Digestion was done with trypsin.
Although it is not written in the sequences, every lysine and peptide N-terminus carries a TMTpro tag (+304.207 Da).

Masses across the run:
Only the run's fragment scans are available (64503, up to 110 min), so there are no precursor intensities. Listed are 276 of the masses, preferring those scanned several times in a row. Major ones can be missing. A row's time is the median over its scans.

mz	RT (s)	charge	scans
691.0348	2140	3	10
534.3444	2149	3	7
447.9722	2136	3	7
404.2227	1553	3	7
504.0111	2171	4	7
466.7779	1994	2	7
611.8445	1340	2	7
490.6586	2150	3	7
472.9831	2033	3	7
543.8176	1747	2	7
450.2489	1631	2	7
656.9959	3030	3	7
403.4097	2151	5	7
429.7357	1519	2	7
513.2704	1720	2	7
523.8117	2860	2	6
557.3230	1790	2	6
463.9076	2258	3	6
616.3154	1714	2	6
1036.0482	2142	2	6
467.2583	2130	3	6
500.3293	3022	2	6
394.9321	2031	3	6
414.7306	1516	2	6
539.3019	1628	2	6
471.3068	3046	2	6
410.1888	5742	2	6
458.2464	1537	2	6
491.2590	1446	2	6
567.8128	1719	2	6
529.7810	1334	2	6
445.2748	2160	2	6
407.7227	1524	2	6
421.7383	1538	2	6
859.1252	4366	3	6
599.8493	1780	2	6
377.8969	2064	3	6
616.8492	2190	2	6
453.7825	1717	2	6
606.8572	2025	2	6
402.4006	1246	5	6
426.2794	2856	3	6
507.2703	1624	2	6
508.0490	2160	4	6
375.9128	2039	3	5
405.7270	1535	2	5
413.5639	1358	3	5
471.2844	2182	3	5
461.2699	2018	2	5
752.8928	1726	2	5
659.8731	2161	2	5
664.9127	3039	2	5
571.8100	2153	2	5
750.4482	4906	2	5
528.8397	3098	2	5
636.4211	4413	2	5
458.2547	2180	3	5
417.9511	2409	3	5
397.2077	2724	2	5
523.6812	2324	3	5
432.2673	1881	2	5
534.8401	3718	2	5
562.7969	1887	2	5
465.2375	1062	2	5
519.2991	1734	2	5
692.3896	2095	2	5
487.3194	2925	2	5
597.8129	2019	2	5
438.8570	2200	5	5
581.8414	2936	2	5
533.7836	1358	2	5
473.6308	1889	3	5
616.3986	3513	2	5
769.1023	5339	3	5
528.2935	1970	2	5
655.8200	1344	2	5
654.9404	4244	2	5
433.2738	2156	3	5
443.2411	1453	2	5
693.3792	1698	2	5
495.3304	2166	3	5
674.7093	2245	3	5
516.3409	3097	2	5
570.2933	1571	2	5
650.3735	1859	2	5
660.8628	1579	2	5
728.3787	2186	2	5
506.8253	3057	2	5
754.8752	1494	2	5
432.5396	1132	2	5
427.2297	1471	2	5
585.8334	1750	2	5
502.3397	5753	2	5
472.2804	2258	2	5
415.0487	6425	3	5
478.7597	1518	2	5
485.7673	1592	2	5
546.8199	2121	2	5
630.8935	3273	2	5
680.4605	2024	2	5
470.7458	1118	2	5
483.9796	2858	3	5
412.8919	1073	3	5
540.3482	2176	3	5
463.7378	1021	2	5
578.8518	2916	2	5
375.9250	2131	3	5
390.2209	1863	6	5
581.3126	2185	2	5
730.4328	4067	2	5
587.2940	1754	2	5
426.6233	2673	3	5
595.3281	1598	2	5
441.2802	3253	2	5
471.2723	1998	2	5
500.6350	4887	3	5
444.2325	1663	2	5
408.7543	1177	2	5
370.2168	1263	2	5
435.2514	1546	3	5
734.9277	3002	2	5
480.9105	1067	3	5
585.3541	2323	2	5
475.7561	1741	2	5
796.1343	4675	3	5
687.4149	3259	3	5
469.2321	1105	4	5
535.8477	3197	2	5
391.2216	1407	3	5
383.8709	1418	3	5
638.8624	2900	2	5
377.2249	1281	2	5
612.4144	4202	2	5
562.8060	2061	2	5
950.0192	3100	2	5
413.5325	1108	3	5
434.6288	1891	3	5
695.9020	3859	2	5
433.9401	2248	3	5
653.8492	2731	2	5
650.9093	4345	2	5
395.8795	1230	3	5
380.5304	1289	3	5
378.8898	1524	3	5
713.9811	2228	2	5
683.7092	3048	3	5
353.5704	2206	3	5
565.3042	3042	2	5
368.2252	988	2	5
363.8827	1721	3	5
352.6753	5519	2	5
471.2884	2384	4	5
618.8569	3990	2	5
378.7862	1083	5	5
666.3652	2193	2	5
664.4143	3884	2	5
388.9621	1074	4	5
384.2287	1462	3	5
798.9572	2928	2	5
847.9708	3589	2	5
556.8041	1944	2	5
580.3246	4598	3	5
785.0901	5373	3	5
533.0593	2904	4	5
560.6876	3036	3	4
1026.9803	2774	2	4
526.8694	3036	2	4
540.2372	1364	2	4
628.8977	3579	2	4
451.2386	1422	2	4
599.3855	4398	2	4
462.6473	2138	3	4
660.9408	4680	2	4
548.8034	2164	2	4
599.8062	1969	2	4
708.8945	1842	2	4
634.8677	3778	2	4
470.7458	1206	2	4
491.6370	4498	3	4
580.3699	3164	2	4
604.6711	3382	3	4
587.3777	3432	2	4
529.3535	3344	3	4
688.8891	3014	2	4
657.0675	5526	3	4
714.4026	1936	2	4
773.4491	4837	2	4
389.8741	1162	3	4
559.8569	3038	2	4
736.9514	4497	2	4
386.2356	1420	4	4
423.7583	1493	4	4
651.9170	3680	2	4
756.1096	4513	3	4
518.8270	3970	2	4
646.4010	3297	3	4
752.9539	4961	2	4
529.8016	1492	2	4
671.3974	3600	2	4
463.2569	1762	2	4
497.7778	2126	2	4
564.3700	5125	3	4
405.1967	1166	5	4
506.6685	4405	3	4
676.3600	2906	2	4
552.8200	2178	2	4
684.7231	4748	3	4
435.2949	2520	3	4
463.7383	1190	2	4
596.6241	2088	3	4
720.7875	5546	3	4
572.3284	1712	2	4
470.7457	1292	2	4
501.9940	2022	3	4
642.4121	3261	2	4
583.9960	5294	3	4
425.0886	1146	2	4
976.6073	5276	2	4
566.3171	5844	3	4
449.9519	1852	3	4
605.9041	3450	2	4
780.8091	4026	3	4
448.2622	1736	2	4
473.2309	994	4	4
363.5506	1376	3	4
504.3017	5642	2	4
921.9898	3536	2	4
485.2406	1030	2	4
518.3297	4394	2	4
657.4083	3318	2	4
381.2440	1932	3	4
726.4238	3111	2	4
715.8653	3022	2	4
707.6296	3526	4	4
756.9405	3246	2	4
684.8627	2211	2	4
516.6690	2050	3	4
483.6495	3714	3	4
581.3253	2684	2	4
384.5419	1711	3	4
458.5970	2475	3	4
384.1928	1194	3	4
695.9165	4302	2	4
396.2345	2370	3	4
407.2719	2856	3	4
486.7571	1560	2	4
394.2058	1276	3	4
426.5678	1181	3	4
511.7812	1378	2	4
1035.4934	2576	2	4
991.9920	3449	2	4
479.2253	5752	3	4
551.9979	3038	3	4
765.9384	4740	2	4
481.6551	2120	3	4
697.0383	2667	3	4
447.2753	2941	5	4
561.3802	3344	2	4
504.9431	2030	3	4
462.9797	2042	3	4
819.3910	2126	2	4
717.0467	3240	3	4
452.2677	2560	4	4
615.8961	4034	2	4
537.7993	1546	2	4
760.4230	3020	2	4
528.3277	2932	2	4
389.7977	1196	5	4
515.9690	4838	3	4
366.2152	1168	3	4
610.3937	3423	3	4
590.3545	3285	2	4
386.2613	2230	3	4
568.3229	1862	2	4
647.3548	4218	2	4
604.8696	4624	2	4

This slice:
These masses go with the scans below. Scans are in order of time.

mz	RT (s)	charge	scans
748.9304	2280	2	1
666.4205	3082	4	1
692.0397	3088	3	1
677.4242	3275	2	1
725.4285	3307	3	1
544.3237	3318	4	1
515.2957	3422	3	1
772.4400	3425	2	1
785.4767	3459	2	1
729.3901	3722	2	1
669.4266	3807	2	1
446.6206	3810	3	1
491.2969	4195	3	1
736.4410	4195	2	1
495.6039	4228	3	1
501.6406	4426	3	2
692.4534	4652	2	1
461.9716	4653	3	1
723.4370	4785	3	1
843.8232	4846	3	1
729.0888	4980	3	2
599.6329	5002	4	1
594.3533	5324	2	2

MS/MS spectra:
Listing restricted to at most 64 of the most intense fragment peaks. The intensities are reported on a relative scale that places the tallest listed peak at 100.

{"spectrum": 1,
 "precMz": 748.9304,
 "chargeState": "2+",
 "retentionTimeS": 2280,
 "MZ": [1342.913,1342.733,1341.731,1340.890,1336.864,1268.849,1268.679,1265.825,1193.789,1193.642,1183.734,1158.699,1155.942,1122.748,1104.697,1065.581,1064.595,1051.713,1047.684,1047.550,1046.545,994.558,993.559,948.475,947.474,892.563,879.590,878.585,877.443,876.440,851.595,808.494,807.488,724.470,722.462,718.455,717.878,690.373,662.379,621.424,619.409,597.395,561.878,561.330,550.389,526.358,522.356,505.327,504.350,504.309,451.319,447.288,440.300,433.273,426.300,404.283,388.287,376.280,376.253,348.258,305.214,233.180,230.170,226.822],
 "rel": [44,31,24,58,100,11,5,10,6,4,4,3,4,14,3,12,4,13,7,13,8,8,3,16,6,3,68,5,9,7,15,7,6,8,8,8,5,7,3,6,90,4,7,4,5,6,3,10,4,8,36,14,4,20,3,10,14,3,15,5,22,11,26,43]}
Rank 1: QAGEGEAVK - high
Ion assignments: intact tag at 305.21, b1 at 433.27, y1 at 451.32, b2 at 504.31, y2 at 550.39, b3 at 561.33, y3 at 621.42, a4 at 662.38, b4 at 690.37, y5 at 807.49, y5 M+1 at 808.49, b6 at 876.44, b7 at 947.47, y7 at 993.56, b8 at 1046.55, y8 at 1064.60

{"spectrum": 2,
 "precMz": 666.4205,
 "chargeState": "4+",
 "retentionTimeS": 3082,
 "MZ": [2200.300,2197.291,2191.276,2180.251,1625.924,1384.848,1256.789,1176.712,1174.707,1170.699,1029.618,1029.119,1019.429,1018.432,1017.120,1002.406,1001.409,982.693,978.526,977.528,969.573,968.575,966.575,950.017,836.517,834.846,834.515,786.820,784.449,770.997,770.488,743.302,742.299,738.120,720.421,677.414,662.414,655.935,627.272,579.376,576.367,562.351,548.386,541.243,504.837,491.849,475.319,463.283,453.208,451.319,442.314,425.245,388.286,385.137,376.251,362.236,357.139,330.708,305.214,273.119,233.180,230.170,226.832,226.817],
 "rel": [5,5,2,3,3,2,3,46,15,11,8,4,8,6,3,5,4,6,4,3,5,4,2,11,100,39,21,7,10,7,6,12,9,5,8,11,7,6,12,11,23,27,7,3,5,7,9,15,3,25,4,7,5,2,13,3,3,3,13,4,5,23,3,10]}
Rank 1: AVTKDQTSQIVKK - very high
Ion assignments: intact tag at 305.21, b1 at 376.25, y2 2+ at 442.31, y1 at 451.32, b2 at 475.32, y3 2+ at 491.85, b4 2+ at 504.84, y4 2+ at 548.39, b5 2+ at 562.35, b3 at 576.37, y6 2+ at 655.94, b8 2+ at 720.42, b12 3+ at 738.12, y8 2+ at 770.49, b9 2+ at 784.45, y3 at 982.69
Probable second peptide in the scan: GTLTNGEQFDSSYDR/3 at m/z 665.32, with y3 at 453.21, b2 at 463.28, y5 at 627.27, b4 at 677.41, y6 at 742.30

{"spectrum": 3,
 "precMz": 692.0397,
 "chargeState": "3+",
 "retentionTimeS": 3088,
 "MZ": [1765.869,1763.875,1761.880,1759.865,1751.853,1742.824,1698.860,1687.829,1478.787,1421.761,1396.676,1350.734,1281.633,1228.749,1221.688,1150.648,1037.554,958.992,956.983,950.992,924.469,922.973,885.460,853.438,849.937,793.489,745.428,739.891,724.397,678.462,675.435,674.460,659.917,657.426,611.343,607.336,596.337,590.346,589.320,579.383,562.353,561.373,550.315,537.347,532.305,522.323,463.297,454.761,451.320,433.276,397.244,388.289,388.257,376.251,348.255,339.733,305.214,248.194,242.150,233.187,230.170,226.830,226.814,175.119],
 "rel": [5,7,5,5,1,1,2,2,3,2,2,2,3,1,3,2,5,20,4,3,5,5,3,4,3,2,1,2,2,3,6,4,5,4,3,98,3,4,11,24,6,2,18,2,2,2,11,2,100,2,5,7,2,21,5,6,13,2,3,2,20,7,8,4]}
Rank 1: AGYGAEAIEDDAKR - very high
Ion assignments: y1 at 175.12, intact tag at 305.21, y3 2+ at 339.73, a1 at 348.26, b1 at 376.25, y4 2+ at 397.24, b2 at 433.28, y5 2+ at 454.76, b3 at 596.34, y8 2+ at 611.34, y3 at 678.46, b5 at 724.40, y11 2+ at 739.89, y4 at 793.49, y13 2+ at 849.94, b6 at 853.44, b7 at 924.47, b8 at 1037.55, y7 at 1150.65, y8 at 1221.69, b10 at 1281.63, y9 at 1350.73, b11 at 1396.68, y10 at 1421.76, y11 at 1478.79, y13 at 1698.86

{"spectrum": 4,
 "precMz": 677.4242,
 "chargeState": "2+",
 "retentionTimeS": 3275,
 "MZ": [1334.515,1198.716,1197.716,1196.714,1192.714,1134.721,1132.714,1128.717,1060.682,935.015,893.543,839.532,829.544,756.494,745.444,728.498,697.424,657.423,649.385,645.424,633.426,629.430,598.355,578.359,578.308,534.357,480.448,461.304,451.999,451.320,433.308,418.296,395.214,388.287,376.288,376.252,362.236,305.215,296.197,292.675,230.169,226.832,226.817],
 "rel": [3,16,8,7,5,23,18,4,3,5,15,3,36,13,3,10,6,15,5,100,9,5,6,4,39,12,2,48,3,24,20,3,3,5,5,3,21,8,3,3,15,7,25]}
Rank 1: GVPVVM[Oxidation]K - very high
Ion assignments: int(VPV) at 296.20, intact tag at 305.22, b1 at 362.24, a2 at 433.31, y1 at 451.32, b2 at 461.30, y2-CH4SO at 534.36, y2 at 598.36, a4 at 629.43, y3-CH4SO at 633.43, parent-CH4SO 2+ at 645.42, b4 at 657.42, y3 at 697.42, a5 at 728.50, b5 at 756.49, y5-CH4SO at 829.54, b6-CH4SO at 839.53, y5 at 893.54

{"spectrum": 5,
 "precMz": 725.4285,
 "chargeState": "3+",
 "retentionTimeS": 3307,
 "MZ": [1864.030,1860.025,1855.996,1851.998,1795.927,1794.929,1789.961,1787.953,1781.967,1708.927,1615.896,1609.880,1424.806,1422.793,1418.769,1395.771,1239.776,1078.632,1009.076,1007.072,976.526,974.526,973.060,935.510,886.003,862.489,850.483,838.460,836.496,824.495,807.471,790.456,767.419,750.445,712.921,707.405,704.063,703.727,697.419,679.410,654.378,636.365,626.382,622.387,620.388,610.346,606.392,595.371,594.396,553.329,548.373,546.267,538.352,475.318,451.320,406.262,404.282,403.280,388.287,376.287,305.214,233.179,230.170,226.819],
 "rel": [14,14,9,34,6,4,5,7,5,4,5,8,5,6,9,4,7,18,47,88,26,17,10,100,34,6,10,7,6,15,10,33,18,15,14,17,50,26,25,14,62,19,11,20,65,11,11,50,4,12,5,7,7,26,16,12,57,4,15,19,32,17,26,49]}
Rank 1: VAFGAGKPAGDGSK - very high
Ion assignments: intact tag at 305.21, a1 at 376.29, b1 at 404.28, y1 at 451.32, b2 at 475.32, y2 at 538.35, a3 at 594.40, y3 at 595.37, b7 2+ at 620.39, b3 at 622.39, b4 at 679.41, y9 2+ at 712.92, b5 at 750.45, y5 at 767.42, b11 2+ at 790.46, b6 at 807.47, y6 at 838.46, y12 2+ at 850.48, b13 2+ at 862.49, y13 2+ at 886.00, y7 at 935.51, b7 at 1239.78

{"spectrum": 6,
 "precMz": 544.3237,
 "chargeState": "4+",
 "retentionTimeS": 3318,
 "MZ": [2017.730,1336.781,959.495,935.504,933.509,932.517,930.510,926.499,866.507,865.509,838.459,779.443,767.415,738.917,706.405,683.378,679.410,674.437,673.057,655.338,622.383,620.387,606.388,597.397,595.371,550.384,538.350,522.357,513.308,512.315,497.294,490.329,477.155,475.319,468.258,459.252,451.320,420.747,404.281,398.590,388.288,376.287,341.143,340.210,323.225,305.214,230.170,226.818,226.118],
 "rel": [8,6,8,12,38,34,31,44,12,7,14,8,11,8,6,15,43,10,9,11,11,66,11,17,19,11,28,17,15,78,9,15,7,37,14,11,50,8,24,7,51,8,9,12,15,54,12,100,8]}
Same neutral mass as scan 5, at another charge and at about the same time. Shared peaks include scan 5's b4, b7 2+, y1, y2, y3, y5, y6 and y7.
Rank 1: VAFGAGKPAGDGSK - very high
Ion assignments: int(PAG) at 226.12, intact tag at 305.21, int(PAGD) at 341.14, a1 at 376.29, b1 at 404.28, y1 at 451.32, y7-H2O 2+ at 459.25, y7 2+ at 468.26, b2 at 475.32, y2 at 538.35, y3 at 595.37, b7 2+ at 620.39, b3 at 622.38, b4 at 679.41, y5 at 767.42, y6 at 838.46, y7 at 935.50

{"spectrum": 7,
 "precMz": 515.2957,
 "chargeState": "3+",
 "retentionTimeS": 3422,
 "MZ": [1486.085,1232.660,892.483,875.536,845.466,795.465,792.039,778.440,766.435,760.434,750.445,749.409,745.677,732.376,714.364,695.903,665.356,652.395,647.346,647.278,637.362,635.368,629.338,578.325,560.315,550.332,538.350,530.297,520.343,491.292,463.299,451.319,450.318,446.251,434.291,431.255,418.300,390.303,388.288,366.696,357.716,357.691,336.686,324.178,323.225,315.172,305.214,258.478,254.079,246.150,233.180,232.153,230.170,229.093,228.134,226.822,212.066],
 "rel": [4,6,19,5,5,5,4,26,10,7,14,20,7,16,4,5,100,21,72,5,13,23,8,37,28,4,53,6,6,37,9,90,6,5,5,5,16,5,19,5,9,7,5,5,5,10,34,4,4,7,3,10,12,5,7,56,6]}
Rank 1: WSSLNNSK - very high
Ion assignments: int(LN) at 228.13, int(NN) at 229.09, intact tag at 305.21, y5-H2O 2+ at 431.26, y1-NH3 at 434.29, y1 at 451.32, a1 at 463.30, b1 at 491.29, y2-H2O at 520.34, y2 at 538.35, a2 at 550.33, b2-H2O at 560.32, b2 at 578.33, y3-NH3 at 635.37, a3 at 637.36, b3-H2O at 647.35, y3 at 652.40, b3 at 665.36, y4-NH3 at 749.41, a4 at 750.45, b4-H2O at 760.43, y4 at 766.44, b4 at 778.44, b5 at 892.48

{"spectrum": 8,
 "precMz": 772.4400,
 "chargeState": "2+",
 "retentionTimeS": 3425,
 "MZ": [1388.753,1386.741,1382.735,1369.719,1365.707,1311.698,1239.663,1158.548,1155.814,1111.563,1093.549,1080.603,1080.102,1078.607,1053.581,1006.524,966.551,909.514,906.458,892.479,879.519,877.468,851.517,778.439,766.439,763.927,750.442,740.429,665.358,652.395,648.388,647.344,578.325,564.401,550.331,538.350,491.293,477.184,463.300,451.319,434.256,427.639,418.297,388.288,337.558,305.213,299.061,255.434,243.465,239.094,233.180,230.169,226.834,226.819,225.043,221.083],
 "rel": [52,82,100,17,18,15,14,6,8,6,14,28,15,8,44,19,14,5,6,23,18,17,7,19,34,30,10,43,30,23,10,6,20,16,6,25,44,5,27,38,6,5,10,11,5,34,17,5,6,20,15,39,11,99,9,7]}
Same neutral mass as scan 7, in a different charge state and at about the same time. The peaks in common include scan 7's b2, b3, b4, b5, y1, y2, y3 and y4.
Rank 1: WSSLNNSK - very high
Ion assignments: intact tag at 305.21, y1 at 451.32, a1 at 463.30, b1 at 491.29, y2 at 538.35, a2 at 550.33, b2 at 578.33, b3-H2O at 647.34, y3 at 652.40, b3 at 665.36, a4 at 750.44, parent-NH3 2+ at 763.93, y4 at 766.44, b4 at 778.44, y5 at 879.52, b5 at 892.48, y6 at 966.55, b6 at 1006.52, y7 at 1053.58, b7 at 1093.55

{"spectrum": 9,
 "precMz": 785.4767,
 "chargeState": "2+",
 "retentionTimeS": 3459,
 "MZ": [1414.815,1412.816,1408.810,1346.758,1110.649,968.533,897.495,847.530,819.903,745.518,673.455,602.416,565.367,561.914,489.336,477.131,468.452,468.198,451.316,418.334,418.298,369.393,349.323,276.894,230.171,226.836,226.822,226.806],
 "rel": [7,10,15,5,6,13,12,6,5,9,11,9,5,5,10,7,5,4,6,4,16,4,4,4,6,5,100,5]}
Rank 1: LALASSSAGGK - very high
Ion assignments: b1 at 418.30, y1 at 451.32, b2 at 489.34, y3 at 565.37, b3 at 602.42, b4 at 673.46, b6 at 847.53, y7 at 897.50, y8 at 968.53

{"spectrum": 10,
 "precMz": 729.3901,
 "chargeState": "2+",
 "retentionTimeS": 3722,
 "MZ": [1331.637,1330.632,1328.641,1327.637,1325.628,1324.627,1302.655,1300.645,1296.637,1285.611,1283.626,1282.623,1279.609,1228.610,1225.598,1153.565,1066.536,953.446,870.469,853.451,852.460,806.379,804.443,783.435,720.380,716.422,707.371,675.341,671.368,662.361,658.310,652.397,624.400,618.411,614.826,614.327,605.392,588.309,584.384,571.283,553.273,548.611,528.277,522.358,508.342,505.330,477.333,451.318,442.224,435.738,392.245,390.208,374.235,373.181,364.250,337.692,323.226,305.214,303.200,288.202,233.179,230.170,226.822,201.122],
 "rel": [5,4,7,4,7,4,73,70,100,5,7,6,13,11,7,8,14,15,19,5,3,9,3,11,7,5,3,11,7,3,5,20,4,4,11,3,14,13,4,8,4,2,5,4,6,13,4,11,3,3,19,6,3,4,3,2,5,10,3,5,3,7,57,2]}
Rank 1: SIFMSPTGGTR - very high
Ion assignments: intact tag at 305.21, a1 at 364.25, y4-NH3 at 373.18, y4 at 390.21, b1 at 392.25, a2 at 477.33, b2 at 505.33, y6-NH3 at 571.28, y6 at 588.31, a3 at 624.40, b3 at 652.40, y7-NH3 at 658.31, y7 at 675.34, parent-H2O 2+ at 720.38, b4 at 783.44, y8 at 806.38, b5-H2O at 852.46, b5 at 870.47, y9 at 953.45, y10 at 1066.54

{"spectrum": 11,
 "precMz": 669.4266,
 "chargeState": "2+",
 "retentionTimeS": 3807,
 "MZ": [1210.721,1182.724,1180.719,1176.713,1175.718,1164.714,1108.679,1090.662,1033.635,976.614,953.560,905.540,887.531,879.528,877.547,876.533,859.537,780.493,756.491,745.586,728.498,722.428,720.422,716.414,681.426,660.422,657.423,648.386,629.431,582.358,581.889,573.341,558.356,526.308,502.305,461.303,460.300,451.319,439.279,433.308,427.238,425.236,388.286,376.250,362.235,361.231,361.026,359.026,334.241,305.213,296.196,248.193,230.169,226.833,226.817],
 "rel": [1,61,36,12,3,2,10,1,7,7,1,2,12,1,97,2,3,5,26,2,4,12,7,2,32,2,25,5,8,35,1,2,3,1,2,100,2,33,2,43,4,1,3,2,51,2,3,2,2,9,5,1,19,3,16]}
Compared with scan 4, this peptide measures about 16.00 Da lighter. The peaks in common include scan 4's b1, b2, b4, b5 and y1. Shifted by that mass: that scan's y2 to 582.36, y3 to 681.43, y5 to 877.55.
Rank 1: GVPVVMK - very high
Ion assignments: int(VPV) at 296.20, intact tag at 305.21, a1 at 334.24, b1 at 362.24, int(PVVM) at 427.24, a2 at 433.31, y5 2+ at 439.28, y1 at 451.32, b2 at 461.30, b3 at 558.36, y2 at 582.36, a4 at 629.43, b4 at 657.42, parent-H2O 2+ at 660.42, y3 at 681.43, a5 at 728.50, b5 at 756.49, y4 at 780.49, a6 at 859.54, y5 at 877.55, b6 at 887.53, y6 at 976.61

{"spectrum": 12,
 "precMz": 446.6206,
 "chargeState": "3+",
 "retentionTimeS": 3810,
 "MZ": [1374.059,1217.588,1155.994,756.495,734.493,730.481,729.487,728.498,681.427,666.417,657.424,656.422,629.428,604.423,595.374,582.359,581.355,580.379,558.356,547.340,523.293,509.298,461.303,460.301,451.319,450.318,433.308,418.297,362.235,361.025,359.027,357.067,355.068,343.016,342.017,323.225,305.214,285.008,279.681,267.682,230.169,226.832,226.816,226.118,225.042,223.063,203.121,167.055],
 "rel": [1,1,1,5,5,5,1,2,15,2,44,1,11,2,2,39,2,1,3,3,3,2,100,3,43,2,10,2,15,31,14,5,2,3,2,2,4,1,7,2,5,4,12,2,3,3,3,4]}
Same neutral mass as scan 11, in a different charge state and at about the same time. Shared peaks include that scan's b1, b2, b3, b4, b5, y1, y2 and y3.
Rank 1: GVPVVMK - very high
Ion assignments: intact tag at 305.21, b1 at 362.24, a2 at 433.31, y1 at 451.32, b2 at 461.30, b3 at 558.36, y2 at 582.36, a4 at 629.43, b4 at 657.42, y3 at 681.43, a5 at 728.50, b5 at 756.50

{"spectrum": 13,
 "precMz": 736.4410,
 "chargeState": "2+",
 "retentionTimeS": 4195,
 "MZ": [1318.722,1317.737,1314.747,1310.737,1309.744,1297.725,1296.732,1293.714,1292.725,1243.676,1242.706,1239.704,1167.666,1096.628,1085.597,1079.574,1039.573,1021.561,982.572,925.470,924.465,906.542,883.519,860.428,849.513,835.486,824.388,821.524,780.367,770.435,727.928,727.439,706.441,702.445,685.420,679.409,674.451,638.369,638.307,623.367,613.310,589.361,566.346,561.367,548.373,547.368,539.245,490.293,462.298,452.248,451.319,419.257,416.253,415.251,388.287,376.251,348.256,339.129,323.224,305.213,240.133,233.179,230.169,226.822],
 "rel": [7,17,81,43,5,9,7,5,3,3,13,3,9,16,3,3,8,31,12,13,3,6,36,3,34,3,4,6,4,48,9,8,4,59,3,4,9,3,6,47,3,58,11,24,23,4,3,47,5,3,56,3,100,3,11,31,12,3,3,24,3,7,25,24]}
Rank 1: ANVLFGDK - very high
Ion assignments: intact tag at 305.21, a1 at 348.26, b1 at 376.25, y1 at 451.32, a2 at 462.30, b2 at 490.29, a3 at 561.37, y2 at 566.35, b3 at 589.36, y3 at 623.37, a4 at 674.45, b4-NH3 at 685.42, b4 at 702.45, parent-H2O 2+ at 727.44, parent-NH3 2+ at 727.93, y4 at 770.44, a5 at 821.52, b5 at 849.51, y5 at 883.52, b6 at 906.54, b7 at 1021.56, y7 at 1096.63

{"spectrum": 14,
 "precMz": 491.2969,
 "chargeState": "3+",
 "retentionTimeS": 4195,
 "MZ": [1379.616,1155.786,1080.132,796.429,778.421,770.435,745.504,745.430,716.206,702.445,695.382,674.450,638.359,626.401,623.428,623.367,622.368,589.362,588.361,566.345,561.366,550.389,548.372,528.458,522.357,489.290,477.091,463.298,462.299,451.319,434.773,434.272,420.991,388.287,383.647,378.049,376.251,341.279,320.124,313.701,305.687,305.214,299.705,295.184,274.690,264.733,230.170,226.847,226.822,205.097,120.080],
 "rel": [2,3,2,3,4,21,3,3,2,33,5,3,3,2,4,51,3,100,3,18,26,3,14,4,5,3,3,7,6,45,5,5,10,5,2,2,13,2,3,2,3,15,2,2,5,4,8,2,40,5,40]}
Same neutral mass as scan 13, at another charge and at about the same time. Shared peaks include that scan's b1, b3, b4, y1, y2, y3 and y4.
Rank 1: ANVLFGDK - very high
Ion assignments: imm F at 120.08, int(FG) at 205.10, intact tag at 305.21, int(FGD) at 320.12, b1 at 376.25, y1 at 451.32, a2 at 462.30, a3 at 561.37, y2 at 566.35, b3 at 589.36, y3 at 623.37, a4 at 674.45, b4 at 702.45, y4 at 770.44

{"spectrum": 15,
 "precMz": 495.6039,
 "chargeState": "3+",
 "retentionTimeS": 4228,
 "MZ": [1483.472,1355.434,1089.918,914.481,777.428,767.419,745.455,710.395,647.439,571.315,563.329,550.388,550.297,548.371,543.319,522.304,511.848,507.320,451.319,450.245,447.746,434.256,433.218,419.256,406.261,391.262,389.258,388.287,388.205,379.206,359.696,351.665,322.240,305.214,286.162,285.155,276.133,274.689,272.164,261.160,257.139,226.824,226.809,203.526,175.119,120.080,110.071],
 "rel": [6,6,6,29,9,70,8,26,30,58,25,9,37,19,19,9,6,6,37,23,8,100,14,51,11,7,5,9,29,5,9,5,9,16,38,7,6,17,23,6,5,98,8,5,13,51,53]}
Rank 1: EHFGFIFQR - very high
Ion assignments: imm H at 110.07, imm F at 120.08, y1 at 175.12, int(FI) at 261.16, int(FQ) at 276.13, b2 2+ at 286.16, intact tag at 305.21, b3 2+ at 359.70, b4 2+ at 388.21, a1 at 406.26, y3-NH3 at 433.22, b1 at 434.26, y3 at 450.25, a2 at 543.32, y4 at 563.33, b2 at 571.32, y5 at 710.40, y6 at 767.42, y7 at 914.48

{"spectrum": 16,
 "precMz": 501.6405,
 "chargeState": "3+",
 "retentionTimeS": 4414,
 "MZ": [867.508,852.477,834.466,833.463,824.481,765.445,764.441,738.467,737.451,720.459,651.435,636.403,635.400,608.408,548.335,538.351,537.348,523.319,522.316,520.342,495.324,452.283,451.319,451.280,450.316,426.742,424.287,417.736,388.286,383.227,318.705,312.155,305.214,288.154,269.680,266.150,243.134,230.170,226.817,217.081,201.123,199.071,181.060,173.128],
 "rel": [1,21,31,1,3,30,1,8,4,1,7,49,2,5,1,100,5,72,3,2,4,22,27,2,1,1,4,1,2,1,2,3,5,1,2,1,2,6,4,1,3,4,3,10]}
Rank 1: FALESISK - very high
Ion assignments: int(SI-CO) at 173.13, int(ES-H2O) at 199.07, int(SI) at 201.12, int(ES) at 217.08, int(LE) at 243.13, y2 2+ at 269.68, int(SIS) at 288.15, intact tag at 305.21, a1 at 424.29, y1 at 451.32, b1 at 452.28, a2 at 495.32, y2-H2O at 520.34, b2 at 523.32, y2 at 538.35, a3 at 608.41, b3 at 636.40, y3 at 651.44, y4-H2O at 720.46, a4 at 737.45, y4 at 738.47, b4 at 765.45, a5 at 824.48, b5-H2O at 834.47, b5 at 852.48, y5 at 867.51

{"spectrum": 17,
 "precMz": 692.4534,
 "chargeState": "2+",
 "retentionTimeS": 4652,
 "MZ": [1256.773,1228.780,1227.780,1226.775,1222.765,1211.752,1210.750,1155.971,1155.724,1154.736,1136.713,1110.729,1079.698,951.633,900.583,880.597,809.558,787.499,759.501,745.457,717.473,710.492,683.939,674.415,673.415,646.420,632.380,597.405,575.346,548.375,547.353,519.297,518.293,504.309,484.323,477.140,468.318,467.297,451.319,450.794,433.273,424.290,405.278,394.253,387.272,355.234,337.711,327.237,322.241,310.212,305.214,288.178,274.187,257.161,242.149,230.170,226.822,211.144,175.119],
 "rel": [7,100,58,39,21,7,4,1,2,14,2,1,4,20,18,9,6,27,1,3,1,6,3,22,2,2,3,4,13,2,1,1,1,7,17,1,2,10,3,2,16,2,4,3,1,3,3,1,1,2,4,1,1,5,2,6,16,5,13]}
Rank 1: QAAVLIPIVR - very high
Ion assignments: y1 at 175.12, int(AAV) at 242.15, y2-NH3 at 257.16, y2 at 274.19, intact tag at 305.21, int(PIV) at 310.21, int(AAVL) at 355.23, y3 at 387.27, b1 at 433.27, y4-NH3 at 467.30, y4 at 484.32, b2 at 504.31, a3 at 547.35, b3 at 575.35, y5 at 597.41, a4 at 646.42, b4 at 674.42, parent-NH3 2+ at 683.94, y6 at 710.49, a5 at 759.50, b5 at 787.50, y7 at 809.56, y8 at 880.60, b6 at 900.58, y9 at 951.63, b8 at 1110.73

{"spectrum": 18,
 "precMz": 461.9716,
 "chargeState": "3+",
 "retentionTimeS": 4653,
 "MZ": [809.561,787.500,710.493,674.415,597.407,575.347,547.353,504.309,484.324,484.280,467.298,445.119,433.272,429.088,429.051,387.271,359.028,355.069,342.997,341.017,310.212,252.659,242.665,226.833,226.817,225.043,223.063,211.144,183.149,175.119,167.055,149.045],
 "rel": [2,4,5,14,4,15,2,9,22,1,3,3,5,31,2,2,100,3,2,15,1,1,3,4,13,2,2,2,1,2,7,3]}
The same neutral mass as scan 17, at another charge and at about the same time. Shared peaks include that scan's b4, b5, y1, y3, y4, y5, y6 and y7.
Rank 1: QAAVLIPIVR - very high
Ion assignments: y1 at 175.12, y4 2+ at 242.67, int(PIV) at 310.21, y3 at 387.27, b1 at 433.27, y4-NH3 at 467.30, y4 at 484.32, b2 at 504.31, a3 at 547.35, b3 at 575.35, y5 at 597.41, b4 at 674.42, y6 at 710.49, b5 at 787.50, y7 at 809.56

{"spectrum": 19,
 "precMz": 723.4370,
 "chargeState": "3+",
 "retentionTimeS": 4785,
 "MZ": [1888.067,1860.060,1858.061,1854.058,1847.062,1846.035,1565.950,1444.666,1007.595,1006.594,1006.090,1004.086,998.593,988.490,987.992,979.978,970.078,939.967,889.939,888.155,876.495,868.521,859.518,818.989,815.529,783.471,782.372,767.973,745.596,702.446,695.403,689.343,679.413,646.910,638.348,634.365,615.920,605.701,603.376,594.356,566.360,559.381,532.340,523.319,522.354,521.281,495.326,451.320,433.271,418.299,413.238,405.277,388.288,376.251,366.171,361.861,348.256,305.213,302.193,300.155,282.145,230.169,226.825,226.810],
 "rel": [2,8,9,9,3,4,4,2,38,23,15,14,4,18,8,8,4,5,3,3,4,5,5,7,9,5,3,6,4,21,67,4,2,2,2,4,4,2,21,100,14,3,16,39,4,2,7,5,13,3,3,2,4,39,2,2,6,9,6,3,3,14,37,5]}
Rank 1: QVAGSLKLELAQFR - high
Ion assignments: intact tag at 305.21, a1 at 405.28, b1 at 433.27, y4 at 521.28, b2 at 532.34, b3 at 603.38, y5 at 634.37, b7 2+ at 646.91, b9 2+ at 767.97, y11 2+ at 783.47, y12 2+ at 818.99, y13-H2O 2+ at 859.52, y13 2+ at 868.52, y7 at 876.50

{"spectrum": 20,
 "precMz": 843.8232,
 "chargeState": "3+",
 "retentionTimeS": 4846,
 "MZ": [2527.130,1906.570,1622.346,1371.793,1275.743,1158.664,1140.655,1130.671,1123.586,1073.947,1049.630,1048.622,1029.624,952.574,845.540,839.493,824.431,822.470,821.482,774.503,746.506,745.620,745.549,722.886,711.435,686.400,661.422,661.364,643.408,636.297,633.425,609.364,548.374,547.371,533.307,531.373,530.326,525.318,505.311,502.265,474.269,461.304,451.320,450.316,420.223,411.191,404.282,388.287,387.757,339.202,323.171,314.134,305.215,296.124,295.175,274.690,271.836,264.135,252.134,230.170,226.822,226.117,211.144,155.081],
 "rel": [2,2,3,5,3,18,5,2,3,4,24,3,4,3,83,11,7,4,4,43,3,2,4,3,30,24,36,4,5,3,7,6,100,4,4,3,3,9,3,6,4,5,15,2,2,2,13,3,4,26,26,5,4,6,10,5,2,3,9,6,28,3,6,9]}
Rank 1: VGSILAPSEPGPAPLQYPK - very high
Ion assignments: int(PG) at 155.08, int(PL) at 211.14, int(GPA) at 226.12, int(PGP) at 252.13, y2 2+ at 274.69, int(PSE-H2O) at 296.12, intact tag at 305.22, int(PSE) at 314.13, int(PGPA) at 323.17, int(PLQ) at 339.20, b1 at 404.28, int(PGPAP) at 420.22, y1 at 451.32, b2 at 461.30, int(PLQY) at 502.27, y6 2+ at 525.32, b3-H2O at 530.33, int(PGPAPL) at 533.31, y2 at 548.37, y8 2+ at 609.36, a4 at 633.43, b4-H2O at 643.41, b4 at 661.42, y10 2+ at 686.40, y3 at 711.44, a5 at 746.51, b5 at 774.50, y4-H2O at 821.48, y4-NH3 at 822.47, y4 at 839.49, b6 at 845.54, y5 at 952.57, b8 at 1029.62, y6 at 1049.63, a9 at 1130.67, b9-H2O at 1140.66, b9 at 1158.66, y10 at 1371.79

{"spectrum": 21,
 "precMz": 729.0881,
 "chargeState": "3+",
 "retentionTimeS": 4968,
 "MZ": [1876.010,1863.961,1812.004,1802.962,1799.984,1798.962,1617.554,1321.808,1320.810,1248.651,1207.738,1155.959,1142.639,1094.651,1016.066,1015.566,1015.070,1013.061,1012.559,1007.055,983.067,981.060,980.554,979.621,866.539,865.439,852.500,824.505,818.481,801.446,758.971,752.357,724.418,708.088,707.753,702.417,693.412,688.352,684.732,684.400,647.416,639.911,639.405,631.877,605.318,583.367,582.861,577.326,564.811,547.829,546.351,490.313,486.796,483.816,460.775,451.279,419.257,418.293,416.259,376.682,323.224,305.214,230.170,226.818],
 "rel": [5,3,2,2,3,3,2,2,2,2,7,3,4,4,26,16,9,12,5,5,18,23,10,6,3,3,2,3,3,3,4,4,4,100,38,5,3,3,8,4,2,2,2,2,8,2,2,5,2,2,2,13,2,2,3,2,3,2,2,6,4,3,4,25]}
Rank 1: NADM[Oxidation]LLLDLTTGKR - high
Ion assignments: intact tag at 305.21, b1 at 419.26, y6 2+ at 490.31, y7 2+ at 547.83, a3 at 577.33, b3 at 605.32, y3-NH3 at 647.42, parent-CH4SO 3+ at 707.75, b4 at 752.36, b5-CH4SO at 801.45, b5 at 865.44, y5 at 866.54, y6 at 979.62, y7 at 1094.65, b8-CH4SO at 1142.64, y8 at 1207.74, y9 at 1320.81, y9 M+1 at 1321.81

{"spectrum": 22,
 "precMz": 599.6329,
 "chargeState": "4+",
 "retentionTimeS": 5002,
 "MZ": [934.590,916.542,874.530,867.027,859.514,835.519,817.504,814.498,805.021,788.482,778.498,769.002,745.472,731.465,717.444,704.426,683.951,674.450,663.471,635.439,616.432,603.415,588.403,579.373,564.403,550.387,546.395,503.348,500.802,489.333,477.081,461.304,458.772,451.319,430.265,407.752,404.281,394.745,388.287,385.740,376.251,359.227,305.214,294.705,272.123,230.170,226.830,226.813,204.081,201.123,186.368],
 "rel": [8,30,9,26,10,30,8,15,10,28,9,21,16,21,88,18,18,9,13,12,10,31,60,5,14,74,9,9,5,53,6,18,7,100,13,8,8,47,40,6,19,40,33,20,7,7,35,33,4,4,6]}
Rank 1: AIVEAAGLKVGDIVK - very high
Ion assignments: int(EAA) at 272.12, intact tag at 305.21, b1 at 376.25, y1 at 451.32, b2 at 489.33, int(LK) at 546.40, y2 at 550.39, b3 at 588.40, int(GLK) at 603.42, y3 at 663.47, int(AGLK) at 674.45, y7 2+ at 683.95, int(KVGD) at 704.43, b4 at 717.44, b9 2+ at 731.47, y9 2+ at 769.00, y4 at 778.50, b5 at 788.48, y5-H2O at 817.50, y5 at 835.52, b6 at 859.51, b12 2+ at 867.03, b7 at 916.54, y6 at 934.59

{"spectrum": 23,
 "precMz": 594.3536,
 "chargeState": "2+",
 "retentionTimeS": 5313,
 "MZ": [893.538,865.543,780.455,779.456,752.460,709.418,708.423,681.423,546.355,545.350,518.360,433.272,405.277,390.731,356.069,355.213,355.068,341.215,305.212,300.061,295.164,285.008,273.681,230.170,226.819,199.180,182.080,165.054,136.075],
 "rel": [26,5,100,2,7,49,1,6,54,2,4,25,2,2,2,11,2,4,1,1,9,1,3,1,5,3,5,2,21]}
Rank 1: QLYALLY - very high
Ion assignments: imm Y at 136.08, y1 at 182.08, y2 at 295.16, intact tag at 305.21, a1 at 405.28, b1 at 433.27, a2 at 518.36, b2 at 546.36, a3 at 681.42, b3 at 709.42, a4 at 752.46, b4 at 780.46, a5 at 865.54, b5 at 893.54

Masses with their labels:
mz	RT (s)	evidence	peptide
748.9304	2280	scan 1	QAGEGEAVK
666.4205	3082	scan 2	AVTKDQTSQIVKK
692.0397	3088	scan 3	AGYGAEAIEDDAKR
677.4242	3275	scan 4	GVPVVM[Oxidation]K
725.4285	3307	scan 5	VAFGAGKPAGDGSK
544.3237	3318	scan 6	VAFGAGKPAGDGSK
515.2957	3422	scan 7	WSSLNNSK
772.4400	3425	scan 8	WSSLNNSK
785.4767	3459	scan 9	LALASSSAGGK
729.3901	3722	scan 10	SIFMSPTGGTR
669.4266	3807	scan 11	GVPVVMK
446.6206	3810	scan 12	GVPVVMK
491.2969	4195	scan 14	ANVLFGDK
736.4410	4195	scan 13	ANVLFGDK
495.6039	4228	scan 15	EHFGFIFQR
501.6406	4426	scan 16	FALESISK
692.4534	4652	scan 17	QAAVLIPIVR
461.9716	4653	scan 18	QAAVLIPIVR
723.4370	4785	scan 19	QVAGSLKLELAQFR
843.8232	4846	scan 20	VGSILAPSEPGPAPLQYPK
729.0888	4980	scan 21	NADM[Oxidation]LLLDLTTGKR
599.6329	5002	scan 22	AIVEAAGLKVGDIVK
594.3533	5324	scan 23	QLYALLY